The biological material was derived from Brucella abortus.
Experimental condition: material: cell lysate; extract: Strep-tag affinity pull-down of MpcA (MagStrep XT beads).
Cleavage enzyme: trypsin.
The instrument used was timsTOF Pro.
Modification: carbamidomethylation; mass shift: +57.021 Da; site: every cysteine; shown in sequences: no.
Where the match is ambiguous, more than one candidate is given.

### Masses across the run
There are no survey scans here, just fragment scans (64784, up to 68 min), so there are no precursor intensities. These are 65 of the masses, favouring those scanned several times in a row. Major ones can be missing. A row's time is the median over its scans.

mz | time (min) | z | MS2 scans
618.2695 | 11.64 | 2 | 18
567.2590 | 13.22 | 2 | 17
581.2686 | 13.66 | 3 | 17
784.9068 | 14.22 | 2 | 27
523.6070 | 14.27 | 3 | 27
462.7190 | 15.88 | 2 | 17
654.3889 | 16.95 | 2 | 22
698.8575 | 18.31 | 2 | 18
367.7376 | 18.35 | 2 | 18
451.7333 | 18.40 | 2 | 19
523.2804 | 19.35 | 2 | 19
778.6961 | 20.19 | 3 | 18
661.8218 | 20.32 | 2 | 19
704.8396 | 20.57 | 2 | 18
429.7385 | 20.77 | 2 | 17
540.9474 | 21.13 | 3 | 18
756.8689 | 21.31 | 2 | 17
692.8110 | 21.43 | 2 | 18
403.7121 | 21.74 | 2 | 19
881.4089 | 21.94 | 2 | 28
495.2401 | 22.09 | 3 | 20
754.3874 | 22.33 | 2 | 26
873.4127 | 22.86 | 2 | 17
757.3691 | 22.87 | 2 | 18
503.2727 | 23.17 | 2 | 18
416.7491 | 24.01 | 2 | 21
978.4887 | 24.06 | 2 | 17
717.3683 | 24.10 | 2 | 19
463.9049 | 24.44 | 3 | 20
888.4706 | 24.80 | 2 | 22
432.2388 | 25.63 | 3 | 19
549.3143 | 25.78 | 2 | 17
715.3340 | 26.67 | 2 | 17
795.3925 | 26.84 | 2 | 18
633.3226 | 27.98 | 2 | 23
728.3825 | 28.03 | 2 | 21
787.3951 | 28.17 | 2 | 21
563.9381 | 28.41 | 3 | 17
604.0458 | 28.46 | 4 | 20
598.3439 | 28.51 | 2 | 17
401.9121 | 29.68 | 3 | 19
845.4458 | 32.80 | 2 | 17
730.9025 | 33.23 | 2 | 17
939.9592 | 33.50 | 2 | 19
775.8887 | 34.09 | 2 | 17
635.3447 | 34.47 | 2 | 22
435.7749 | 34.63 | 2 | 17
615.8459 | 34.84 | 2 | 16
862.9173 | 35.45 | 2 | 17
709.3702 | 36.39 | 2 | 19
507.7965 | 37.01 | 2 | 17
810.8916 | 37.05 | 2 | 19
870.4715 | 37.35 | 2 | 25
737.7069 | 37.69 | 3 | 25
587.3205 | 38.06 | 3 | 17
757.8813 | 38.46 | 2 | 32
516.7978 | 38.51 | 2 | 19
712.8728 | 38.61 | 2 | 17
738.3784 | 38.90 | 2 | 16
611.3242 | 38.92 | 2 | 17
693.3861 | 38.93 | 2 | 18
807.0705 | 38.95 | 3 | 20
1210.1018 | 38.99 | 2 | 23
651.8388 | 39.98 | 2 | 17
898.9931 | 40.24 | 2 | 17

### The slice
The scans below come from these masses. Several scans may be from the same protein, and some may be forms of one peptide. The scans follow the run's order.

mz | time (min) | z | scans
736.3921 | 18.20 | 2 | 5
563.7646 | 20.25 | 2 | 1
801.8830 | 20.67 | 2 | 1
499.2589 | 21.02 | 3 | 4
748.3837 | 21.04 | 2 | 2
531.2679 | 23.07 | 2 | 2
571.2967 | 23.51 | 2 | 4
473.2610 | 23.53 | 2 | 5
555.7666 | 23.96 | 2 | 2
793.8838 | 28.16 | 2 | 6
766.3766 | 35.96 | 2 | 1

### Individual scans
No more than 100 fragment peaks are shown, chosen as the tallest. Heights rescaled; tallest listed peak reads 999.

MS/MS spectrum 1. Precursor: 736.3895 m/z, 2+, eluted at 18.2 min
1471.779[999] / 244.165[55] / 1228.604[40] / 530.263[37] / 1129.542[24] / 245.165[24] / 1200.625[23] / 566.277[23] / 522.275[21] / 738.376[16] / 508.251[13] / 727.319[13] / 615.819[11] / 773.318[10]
Proposed sequence: ITVDRDESAAAVPK (low, 60%)
Protein: 4-hydroxy-3-methylbut-2-en-1-yl diphosphate synthase (flavodoxin) (ispG, Q57BA5), if the peptide is right
What each peak is:
| m/z | ion |
|---|---|
| 244.165 | y2 |
| 522.275 | y10^2 |
| 1129.542 | b11 |
| 1200.625 | a12 |
| 1228.604 | b12 |
| 1471.779 | precursor |

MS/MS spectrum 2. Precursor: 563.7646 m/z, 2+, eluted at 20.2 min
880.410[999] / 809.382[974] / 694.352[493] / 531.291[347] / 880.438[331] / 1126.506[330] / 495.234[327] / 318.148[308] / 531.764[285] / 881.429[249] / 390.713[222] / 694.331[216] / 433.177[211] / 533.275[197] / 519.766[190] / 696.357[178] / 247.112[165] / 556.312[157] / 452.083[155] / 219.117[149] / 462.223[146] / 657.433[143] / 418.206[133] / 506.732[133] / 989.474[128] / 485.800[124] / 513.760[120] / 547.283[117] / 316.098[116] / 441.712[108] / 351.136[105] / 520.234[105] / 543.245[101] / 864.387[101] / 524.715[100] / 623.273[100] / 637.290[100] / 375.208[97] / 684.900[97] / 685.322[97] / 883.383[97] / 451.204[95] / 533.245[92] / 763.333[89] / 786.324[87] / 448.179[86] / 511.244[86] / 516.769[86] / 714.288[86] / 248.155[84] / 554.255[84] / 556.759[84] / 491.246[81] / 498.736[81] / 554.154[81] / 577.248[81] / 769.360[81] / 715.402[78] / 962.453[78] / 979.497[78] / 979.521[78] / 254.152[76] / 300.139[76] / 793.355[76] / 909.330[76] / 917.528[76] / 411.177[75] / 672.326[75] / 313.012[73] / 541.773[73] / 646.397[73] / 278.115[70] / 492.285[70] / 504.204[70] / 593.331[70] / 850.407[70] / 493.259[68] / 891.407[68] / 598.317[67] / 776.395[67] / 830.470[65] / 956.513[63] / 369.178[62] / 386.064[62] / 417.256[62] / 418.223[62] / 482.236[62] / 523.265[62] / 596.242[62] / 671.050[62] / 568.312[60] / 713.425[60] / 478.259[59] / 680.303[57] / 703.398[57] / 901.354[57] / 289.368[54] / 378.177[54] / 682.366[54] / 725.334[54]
Proposed sequence: M[+15.9949]VADYIENR (very high, 99%)
Protein: 4-hydroxy-3-methylbut-2-en-1-yl diphosphate synthase (flavodoxin) (ispG, Q57BA5)
What each peak is:
| m/z | ion |
|---|---|
| 219.117 | a2 |
| 247.112 | b2 |
| 254.152 | b3-64 |
| 300.139 | b3-18 |
| 318.148 | b3 |
| 369.178 | b4-64 |
| 418.206 | y3 |
| 433.177 | b4 |
| 531.291 | y4 |
| 531.764 | precursor-64^2 |
| 596.242 | b5 |
| 694.352 | y5 |
| 809.382 | y6 |
| 880.410 | y7 |
| 962.453 | y8-17 |
| 979.497 | y8 |

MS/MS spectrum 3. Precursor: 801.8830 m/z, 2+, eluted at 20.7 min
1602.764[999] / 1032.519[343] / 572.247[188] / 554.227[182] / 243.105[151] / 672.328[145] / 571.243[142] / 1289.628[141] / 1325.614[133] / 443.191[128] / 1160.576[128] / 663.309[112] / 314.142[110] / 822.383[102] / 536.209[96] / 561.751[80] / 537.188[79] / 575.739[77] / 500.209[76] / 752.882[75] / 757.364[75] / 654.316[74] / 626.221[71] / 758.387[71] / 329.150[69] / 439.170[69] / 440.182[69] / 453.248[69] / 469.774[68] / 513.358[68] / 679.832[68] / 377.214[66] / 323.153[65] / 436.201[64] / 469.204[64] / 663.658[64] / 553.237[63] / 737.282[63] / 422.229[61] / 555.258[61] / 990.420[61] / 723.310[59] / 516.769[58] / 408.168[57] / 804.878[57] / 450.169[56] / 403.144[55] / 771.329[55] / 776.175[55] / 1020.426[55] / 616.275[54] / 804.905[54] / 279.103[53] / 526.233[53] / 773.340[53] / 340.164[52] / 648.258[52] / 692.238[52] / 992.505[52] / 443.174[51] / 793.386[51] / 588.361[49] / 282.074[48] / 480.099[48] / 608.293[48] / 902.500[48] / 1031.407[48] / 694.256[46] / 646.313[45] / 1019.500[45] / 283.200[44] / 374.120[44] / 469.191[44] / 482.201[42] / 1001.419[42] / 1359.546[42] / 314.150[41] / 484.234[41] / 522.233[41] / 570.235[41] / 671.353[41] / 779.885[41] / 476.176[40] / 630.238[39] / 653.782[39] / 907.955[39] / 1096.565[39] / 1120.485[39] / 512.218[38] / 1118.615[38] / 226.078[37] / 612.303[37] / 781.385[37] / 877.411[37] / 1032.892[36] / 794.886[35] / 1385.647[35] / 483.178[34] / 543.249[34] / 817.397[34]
Proposed sequence: NQAEGAPLSAQDVM[+15.9949]R (high, 90%)
Protein: 4-hydroxy-3-methylbut-2-en-1-yl diphosphate synthase (flavodoxin) (ispG, Q57BA5)
What each peak is:
| m/z | ion |
|---|---|
| 226.078 | b2-17 |
| 243.105 | b2 |
| 314.150 | b3 |
| 443.191 | b4 |
| 482.201 | b5-18 |
| 483.178 | b5-17 |
| 500.209 | b5 |
| 516.769 | y9^2 |
| 553.237 | b6-18 |
| 554.227 | b6-17 |
| 571.243 | b6 |
| 612.303 | internal-PLSAQD |
| 671.353 | y6-64 |
| 672.328 | y13-17^2 |
| 758.387 | y7-64 |
| 781.385 | b8 |
| 822.383 | y7 |
| 1032.519 | y9 |
| 1160.576 | y11 |
| 1289.628 | y12 |
| 1602.764 | precursor |

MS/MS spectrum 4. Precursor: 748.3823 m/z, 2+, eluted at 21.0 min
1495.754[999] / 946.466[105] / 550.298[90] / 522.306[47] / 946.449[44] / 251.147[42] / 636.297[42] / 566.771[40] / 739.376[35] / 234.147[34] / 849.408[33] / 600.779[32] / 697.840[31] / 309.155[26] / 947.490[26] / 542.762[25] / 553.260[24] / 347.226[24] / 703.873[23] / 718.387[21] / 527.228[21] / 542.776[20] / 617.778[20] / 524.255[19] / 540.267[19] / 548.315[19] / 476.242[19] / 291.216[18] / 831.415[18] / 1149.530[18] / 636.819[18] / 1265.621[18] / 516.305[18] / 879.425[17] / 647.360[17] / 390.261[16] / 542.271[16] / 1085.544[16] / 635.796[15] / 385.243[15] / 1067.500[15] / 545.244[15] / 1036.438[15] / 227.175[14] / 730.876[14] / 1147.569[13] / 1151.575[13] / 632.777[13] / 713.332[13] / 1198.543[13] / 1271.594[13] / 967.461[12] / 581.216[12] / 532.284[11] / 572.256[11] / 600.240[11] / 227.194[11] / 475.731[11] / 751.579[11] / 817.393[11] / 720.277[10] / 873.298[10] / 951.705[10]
Proposed sequence: LLADHPACAEALSK (very high, 99%)
Protein: 4-hydroxy-3-methylbut-2-en-1-yl diphosphate synthase (flavodoxin) (ispG, Q57BA5)
What each peak is:
| m/z | ion |
|---|---|
| 227.175 | b2 |
| 234.147 | y2 |
| 347.226 | y3 |
| 522.306 | a5 |
| 532.284 | b5-18 |
| 542.271 | y10^2 |
| 542.776 | y10^2+i |
| 550.298 | b5 |
| 647.360 | b6 |
| 718.387 | b7 |
| 739.376 | precursor-18^2 |
| 831.415 | y8-18 |
| 849.408 | y8 |
| 946.466 | y9 |
| 1149.530 | b11 |
| 1198.543 | y11 |
| 1495.754 | precursor |

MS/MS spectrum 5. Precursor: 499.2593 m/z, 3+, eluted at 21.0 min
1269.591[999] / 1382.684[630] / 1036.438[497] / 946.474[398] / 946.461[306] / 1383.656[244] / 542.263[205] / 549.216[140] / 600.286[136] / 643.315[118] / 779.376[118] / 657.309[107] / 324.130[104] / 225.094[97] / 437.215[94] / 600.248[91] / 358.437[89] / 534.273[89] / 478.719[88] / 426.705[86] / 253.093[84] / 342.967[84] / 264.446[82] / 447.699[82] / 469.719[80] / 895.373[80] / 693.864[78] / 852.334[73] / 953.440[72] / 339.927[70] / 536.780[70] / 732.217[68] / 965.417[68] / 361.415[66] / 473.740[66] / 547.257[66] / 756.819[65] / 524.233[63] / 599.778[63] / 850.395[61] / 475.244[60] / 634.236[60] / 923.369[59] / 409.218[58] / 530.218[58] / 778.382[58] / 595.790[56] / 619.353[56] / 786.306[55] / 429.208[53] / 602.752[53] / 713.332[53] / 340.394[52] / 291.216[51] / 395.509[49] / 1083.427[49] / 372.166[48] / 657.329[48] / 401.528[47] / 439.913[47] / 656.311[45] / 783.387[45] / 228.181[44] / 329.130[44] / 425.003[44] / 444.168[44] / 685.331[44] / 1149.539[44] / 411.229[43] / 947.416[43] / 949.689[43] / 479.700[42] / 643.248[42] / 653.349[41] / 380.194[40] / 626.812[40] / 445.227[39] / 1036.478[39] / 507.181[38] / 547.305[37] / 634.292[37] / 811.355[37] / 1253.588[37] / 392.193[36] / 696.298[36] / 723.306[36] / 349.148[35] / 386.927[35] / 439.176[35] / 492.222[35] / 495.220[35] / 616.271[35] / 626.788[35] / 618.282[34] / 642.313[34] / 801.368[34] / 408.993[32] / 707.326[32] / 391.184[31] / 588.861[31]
The same neutral mass as scan 4, in a different charge state and at about the same time. Recurring here: scan 4's b11, y9 and y10^2.
Proposed sequence: LLADHPACAEALSK (very high, 99%)
Protein: 4-hydroxy-3-methylbut-2-en-1-yl diphosphate synthase (flavodoxin) (ispG, Q57BA5)
What each peak is:
| m/z | ion |
|---|---|
| 324.130 | internal-ADH |
| 329.130 | internal-PAC |
| 437.215 | internal-LADH |
| 473.740 | y9^2 |
| 542.263 | y10^2 |
| 547.305 | y5 |
| 599.778 | y11^2 |
| 600.248 | internal-PACAEA |
| 626.788 | y12-17^2 |
| 778.382 | y7 |
| 946.461 | y9 |
| 1149.539 | b11 |
| 1269.591 | y12 |
| 1382.684 | y13 |

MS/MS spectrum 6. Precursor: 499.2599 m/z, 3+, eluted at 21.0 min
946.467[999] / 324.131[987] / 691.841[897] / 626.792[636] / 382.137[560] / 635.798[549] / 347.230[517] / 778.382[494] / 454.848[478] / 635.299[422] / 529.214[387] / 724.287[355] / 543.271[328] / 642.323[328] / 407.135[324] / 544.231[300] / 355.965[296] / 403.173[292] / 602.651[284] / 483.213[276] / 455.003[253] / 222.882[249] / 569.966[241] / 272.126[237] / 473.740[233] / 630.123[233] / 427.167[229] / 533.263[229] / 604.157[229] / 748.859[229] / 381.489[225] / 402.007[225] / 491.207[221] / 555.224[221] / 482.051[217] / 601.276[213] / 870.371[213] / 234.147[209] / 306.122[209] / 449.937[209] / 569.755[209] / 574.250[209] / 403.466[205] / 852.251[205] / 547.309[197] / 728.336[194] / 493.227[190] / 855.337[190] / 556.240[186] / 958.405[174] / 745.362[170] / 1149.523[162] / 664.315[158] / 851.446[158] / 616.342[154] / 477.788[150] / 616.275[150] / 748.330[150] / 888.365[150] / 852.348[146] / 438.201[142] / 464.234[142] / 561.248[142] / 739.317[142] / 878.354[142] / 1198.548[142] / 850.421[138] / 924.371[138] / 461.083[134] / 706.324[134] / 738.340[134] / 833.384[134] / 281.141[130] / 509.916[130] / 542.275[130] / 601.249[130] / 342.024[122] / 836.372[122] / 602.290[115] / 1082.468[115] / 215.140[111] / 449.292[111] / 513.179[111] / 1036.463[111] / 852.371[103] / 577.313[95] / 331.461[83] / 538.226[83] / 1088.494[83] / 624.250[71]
The same precursor as scan 5 and at about the same time. Recurring here: scan 5's b11, y5, y7, y9, y9^2 and y10^2.
Proposed sequence: LLADHPACAEALSK (very high, 99%)
Protein: 4-hydroxy-3-methylbut-2-en-1-yl diphosphate synthase (flavodoxin) (ispG, Q57BA5)
What each peak is:
| m/z | ion |
|---|---|
| 234.147 | y2 |
| 272.126 | internal-AEA |
| 324.131 | internal-ADH |
| 347.230 | y3 |
| 473.740 | y9^2 |
| 533.263 | y10-18^2 |
| 542.275 | y10^2 |
| 547.309 | y5 |
| 626.792 | y12-17^2 |
| 635.299 | y12^2 |
| 635.798 | y12^2+i |
| 691.841 | y13^2 |
| 778.382 | y7 |
| 946.467 | y9 |
| 1149.523 | b11 |
| 1198.548 | y11 |

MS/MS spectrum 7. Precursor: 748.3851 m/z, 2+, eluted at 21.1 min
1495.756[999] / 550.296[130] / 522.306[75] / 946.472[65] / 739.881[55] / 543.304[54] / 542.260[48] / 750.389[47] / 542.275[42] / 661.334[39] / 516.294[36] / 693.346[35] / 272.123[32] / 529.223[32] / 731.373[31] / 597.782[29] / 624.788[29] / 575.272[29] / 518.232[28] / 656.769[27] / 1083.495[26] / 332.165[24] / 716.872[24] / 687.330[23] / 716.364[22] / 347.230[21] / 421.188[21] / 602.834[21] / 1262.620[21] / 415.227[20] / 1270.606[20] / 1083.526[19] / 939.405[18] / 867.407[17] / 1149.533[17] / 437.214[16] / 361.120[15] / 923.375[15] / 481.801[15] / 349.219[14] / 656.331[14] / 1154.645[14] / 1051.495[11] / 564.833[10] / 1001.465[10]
Same neutral mass as scan 5, at another charge and at about the same time. Recurring here: that scan's b11, y9 and y10^2.
Proposed sequence: LLADHPACAEALSK (high, 90%)
Protein: 4-hydroxy-3-methylbut-2-en-1-yl diphosphate synthase (flavodoxin) (ispG, Q57BA5)
What each peak is:
| m/z | ion |
|---|---|
| 347.230 | y3 |
| 522.306 | a5 |
| 542.260 | y10^2 |
| 550.296 | b5 |
| 575.272 | b11^2 |
| 946.472 | y9 |
| 1083.526 | y10 |
| 1149.533 | b11 |
| 1262.620 | b12 |
| 1495.756 | precursor |

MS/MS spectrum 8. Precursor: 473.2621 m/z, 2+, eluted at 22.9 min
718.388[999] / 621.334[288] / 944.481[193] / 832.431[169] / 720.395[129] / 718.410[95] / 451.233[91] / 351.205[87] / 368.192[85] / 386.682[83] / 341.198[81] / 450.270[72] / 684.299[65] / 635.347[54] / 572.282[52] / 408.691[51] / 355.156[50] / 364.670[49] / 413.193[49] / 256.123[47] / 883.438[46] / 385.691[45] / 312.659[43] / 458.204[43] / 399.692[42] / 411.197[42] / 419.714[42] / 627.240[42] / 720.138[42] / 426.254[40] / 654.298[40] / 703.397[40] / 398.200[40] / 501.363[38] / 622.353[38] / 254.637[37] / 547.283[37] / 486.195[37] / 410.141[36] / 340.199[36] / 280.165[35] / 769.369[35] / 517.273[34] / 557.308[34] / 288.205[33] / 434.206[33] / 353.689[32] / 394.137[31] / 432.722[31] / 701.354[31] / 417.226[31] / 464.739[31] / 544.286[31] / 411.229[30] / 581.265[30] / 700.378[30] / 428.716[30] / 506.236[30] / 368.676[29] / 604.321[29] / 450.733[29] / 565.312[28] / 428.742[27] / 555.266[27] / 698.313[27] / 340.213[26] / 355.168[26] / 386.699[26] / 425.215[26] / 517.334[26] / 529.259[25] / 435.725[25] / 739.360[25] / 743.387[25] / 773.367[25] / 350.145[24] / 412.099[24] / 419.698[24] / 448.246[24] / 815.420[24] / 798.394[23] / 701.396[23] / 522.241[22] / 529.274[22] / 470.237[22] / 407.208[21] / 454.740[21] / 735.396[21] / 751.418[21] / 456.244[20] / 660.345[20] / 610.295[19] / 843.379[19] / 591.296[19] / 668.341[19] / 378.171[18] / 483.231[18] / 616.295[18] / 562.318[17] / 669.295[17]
Proposed sequence: INPGNVGFK (very high, 99%)
Protein: 4-hydroxy-3-methylbut-2-en-1-yl diphosphate synthase (flavodoxin) (ispG, Q57BA5)
What each peak is:
| m/z | ion |
|---|---|
| 351.205 | y3 |
| 368.192 | internal-PGNV |
| 425.215 | internal-PGNVG |
| 450.270 | y4 |
| 464.739 | precursor-17^2 |
| 547.283 | y5-17 |
| 572.282 | internal-PGNVGF |
| 604.321 | y6-17 |
| 621.334 | y6 |
| 701.354 | y7-17 |
| 718.388 | y7 |
| 815.420 | y8-17 |
| 832.431 | y8 |

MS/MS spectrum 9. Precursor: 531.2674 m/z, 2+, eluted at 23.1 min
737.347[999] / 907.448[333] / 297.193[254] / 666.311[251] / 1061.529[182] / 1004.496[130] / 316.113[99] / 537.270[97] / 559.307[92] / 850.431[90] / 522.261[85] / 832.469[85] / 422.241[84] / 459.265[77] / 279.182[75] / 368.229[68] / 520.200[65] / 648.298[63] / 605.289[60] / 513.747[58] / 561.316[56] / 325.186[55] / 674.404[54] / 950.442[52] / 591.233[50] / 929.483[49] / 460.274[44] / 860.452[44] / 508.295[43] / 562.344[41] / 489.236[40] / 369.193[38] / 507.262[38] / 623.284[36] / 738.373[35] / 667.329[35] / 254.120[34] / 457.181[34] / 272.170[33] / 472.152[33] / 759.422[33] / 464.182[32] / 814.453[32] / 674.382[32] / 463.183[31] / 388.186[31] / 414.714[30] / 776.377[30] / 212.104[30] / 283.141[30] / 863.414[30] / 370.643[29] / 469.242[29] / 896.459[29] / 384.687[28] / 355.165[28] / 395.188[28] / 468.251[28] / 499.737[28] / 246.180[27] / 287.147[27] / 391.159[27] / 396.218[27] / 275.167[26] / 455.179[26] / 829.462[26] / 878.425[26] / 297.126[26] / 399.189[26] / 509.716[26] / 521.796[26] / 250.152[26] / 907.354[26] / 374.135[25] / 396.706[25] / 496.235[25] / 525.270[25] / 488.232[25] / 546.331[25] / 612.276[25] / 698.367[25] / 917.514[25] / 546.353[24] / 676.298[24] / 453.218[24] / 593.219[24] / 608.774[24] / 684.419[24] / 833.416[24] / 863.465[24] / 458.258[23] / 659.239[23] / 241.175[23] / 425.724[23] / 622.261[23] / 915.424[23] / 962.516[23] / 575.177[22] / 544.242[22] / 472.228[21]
Proposed sequence: GPGIAEDFQK (very high, 99%)
Protein: 4-hydroxy-3-methylbut-2-en-1-yl diphosphate synthase (flavodoxin) (ispG, Q57BA5)
What each peak is:
| m/z | ion |
|---|---|
| 212.104 | b3 |
| 275.167 | y2 |
| 297.193 | a4 |
| 316.113 | internal-AED |
| 325.186 | b4 |
| 368.229 | a5 |
| 391.159 | internal-DFQ |
| 396.218 | b5 |
| 422.241 | y3 |
| 425.724 | y7^2 |
| 463.183 | internal-AEDF |
| 507.262 | b6-18 |
| 522.261 | precursor-18^2 |
| 525.270 | b6 |
| 537.270 | y4 |
| 648.298 | y5-18 |
| 666.311 | y5 |
| 737.347 | y6 |
| 833.416 | y7-17 |
| 850.431 | y7 |
| 907.448 | y8 |
| 915.424 | b9 |
| 1004.496 | y9 |
| 1061.529 | precursor |

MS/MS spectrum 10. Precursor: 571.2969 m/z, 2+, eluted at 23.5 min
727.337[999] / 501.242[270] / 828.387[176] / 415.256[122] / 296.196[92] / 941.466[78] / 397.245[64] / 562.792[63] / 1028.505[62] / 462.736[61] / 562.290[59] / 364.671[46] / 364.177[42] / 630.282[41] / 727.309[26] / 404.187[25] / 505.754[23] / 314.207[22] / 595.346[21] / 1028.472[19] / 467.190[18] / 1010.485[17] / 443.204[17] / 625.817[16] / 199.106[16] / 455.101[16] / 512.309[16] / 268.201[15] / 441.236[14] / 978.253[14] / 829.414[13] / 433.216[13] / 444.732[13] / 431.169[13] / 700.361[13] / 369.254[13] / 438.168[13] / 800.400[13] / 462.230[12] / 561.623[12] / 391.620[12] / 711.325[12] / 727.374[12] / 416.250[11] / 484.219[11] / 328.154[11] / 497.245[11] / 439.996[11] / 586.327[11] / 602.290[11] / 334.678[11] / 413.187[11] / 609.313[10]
Proposed sequence: ISLTPEPGGDR (very high, 99%)
Protein: 4-hydroxy-3-methylbut-2-en-1-yl diphosphate synthase (flavodoxin) (ispG, Q57BA5)
What each peak is:
| m/z | ion |
|---|---|
| 296.196 | b3-18 |
| 314.207 | b3 |
| 364.177 | y7^2 |
| 397.245 | b4-18 |
| 404.187 | y4 |
| 415.256 | b4 |
| 441.236 | internal-LTPE |
| 462.230 | y9-18^2 |
| 484.219 | y5-17 |
| 501.242 | y5 |
| 505.754 | y10-18^2 |
| 512.309 | b5 |
| 562.290 | precursor-18^2 |
| 562.792 | precursor-18^2+i |
| 630.282 | y6 |
| 727.337 | y7 |
| 828.387 | y8 |
| 941.466 | y9 |
| 1010.485 | y10-18 |
| 1028.505 | y10 |

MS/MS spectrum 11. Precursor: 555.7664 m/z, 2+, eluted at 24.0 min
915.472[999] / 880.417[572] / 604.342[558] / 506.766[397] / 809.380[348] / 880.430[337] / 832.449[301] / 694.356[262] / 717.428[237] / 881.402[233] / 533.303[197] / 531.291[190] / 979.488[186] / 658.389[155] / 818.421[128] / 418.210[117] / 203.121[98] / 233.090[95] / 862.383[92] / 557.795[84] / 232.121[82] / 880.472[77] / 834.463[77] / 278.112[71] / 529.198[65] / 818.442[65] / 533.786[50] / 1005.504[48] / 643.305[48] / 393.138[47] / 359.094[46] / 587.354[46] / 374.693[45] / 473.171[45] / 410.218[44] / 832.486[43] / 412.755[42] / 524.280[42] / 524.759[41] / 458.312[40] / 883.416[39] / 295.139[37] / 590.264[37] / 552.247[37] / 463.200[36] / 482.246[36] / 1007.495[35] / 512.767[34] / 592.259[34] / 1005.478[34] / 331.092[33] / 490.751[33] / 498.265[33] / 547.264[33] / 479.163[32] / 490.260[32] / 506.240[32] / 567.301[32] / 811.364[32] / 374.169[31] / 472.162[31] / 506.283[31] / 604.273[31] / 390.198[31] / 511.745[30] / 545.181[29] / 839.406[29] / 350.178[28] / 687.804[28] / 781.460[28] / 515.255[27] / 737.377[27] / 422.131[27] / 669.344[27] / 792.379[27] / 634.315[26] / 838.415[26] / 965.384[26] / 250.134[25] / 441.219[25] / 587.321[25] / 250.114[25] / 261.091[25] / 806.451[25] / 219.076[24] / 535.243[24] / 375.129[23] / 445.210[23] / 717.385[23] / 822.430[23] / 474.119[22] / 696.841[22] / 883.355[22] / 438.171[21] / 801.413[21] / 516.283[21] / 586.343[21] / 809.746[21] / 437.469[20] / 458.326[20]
Compared with scan 2, this peptide measures about 16.00 Da lighter. The peaks in common include scan 2's y3, y4, y5, y6, y7 and y8.
Proposed sequence: MVADYIENR (very high, 99%)
Protein: 4-hydroxy-3-methylbut-2-en-1-yl diphosphate synthase (flavodoxin) (ispG, Q57BA5)
What each peak is:
| m/z | ion |
|---|---|
| 203.121 | a2 |
| 418.210 | y3 |
| 531.291 | y4 |
| 694.356 | y5 |
| 809.380 | y6 |
| 880.417 | y7 |
| 979.488 | y8 |

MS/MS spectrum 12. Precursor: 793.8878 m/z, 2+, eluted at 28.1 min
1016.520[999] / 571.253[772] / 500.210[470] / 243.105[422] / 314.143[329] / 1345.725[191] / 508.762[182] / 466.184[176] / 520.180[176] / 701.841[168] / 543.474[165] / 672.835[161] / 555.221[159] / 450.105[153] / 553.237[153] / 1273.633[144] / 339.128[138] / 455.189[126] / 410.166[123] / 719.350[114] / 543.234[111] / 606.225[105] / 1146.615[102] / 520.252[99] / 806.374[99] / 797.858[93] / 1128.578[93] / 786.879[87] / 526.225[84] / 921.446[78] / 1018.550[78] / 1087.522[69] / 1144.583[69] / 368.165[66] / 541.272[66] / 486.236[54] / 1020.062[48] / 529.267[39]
Against scan 3, this peptide measures about 15.99 Da lighter. Shared peaks include scan 3's b2, b3, b5 and b6. Moved by the same mass, divided by the ion's charge: that scan's y7 to 806.374, y9 to 1016.520, y9^2 to 508.762, y11 to 1144.583, y12 to 1273.633.
Proposed sequence: NQAEGAPLSAQDVMR (very high, 99%)
Protein: 4-hydroxy-3-methylbut-2-en-1-yl diphosphate synthase (flavodoxin) (ispG, Q57BA5)
What each peak is:
| m/z | ion |
|---|---|
| 243.105 | b2 |
| 314.143 | b3 |
| 500.210 | b5 |
| 508.762 | y9^2 |
| 520.252 | y4 |
| 553.237 | b6-18 |
| 571.253 | b6 |
| 672.835 | y13^2 |
| 719.350 | y6 |
| 806.374 | y7 |
| 921.446 | b10-18 |
| 1016.520 | y9 |
| 1144.583 | y11 |
| 1273.633 | y12 |

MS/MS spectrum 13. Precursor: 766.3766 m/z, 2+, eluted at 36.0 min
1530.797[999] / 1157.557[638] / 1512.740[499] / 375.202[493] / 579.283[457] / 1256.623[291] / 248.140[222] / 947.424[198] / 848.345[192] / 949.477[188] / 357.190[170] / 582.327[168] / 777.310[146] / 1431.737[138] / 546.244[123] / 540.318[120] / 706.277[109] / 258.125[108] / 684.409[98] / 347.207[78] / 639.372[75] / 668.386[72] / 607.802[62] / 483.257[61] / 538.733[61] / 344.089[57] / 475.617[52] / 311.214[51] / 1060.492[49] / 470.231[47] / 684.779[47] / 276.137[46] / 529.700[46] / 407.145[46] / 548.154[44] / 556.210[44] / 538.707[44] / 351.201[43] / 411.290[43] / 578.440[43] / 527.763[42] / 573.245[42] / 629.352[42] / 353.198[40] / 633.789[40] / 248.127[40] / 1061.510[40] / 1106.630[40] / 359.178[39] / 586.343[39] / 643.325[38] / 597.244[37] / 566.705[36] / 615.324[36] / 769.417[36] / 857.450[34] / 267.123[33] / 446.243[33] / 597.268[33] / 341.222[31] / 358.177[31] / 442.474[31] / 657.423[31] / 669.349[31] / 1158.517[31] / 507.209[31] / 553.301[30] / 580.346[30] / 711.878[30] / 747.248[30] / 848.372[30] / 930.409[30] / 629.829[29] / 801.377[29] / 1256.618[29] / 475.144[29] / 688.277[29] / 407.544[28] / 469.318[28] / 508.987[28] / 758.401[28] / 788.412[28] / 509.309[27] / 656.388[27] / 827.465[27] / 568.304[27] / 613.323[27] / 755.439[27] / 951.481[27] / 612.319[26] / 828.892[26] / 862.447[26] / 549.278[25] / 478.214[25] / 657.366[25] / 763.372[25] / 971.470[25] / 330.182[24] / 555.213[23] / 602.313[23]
Proposed sequence: QFVPIVAACPGCGR (very high, 98%)
Protein: 4-hydroxy-3-methylbut-2-en-1-yl diphosphate synthase (flavodoxin) (ispG, Q57BA5)
What each peak is:
| m/z | ion |
|---|---|
| 248.140 | a2 |
| 258.125 | b2-18 |
| 276.137 | b2 |
| 347.207 | a3 |
| 357.190 | b3-18 |
| 358.177 | b3-17 |
| 375.202 | b3 |
| 475.144 | internal-CPGC |
| 546.244 | y5 |
| 568.304 | b5-17 |
| 579.283 | y11^2 |
| 612.319 | internal-PIVAAC |
| 684.409 | b6 |
| 706.277 | y6 |
| 755.439 | b7 |
| 777.310 | y7 |
| 848.345 | y8 |
| 930.409 | y9-17 |
| 947.424 | y9 |
| 1060.492 | y10 |
| 1157.557 | y11 |
| 1256.623 | y12 |

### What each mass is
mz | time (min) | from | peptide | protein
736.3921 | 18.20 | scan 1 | ITVDRDESAAAVPK (uncertain) | ispG, if the peptide is right
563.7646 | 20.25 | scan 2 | M[+15.9949]VADYIENR | ispG
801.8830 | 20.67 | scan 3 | NQAEGAPLSAQDVM[+15.9949]R | ispG
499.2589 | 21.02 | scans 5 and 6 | LLADHPACAEALSK | ispG
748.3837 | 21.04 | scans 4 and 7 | LLADHPACAEALSK | ispG
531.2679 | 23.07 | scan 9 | GPGIAEDFQK | ispG
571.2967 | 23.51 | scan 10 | ISLTPEPGGDR | ispG
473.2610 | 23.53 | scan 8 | INPGNVGFK | ispG
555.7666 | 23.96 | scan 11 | MVADYIENR | ispG
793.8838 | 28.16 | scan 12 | NQAEGAPLSAQDVMR | ispG
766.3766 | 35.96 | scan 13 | QFVPIVAACPGCGR | ispG

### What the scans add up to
- Scans 2, 3, 4, 5, 6, 7, 8, 9, 10, 11, 12 and 13: 7 peptides of 4-hydroxy-3-methylbut-2-en-1-yl diphosphate synthase (flavodoxin) (ispG, Q57BA5). These scans cover residues 105-118, 121-129, 171-185, 271-281, 299-312 and 393-411 of its 420 residues. Scan 1 may belong here too.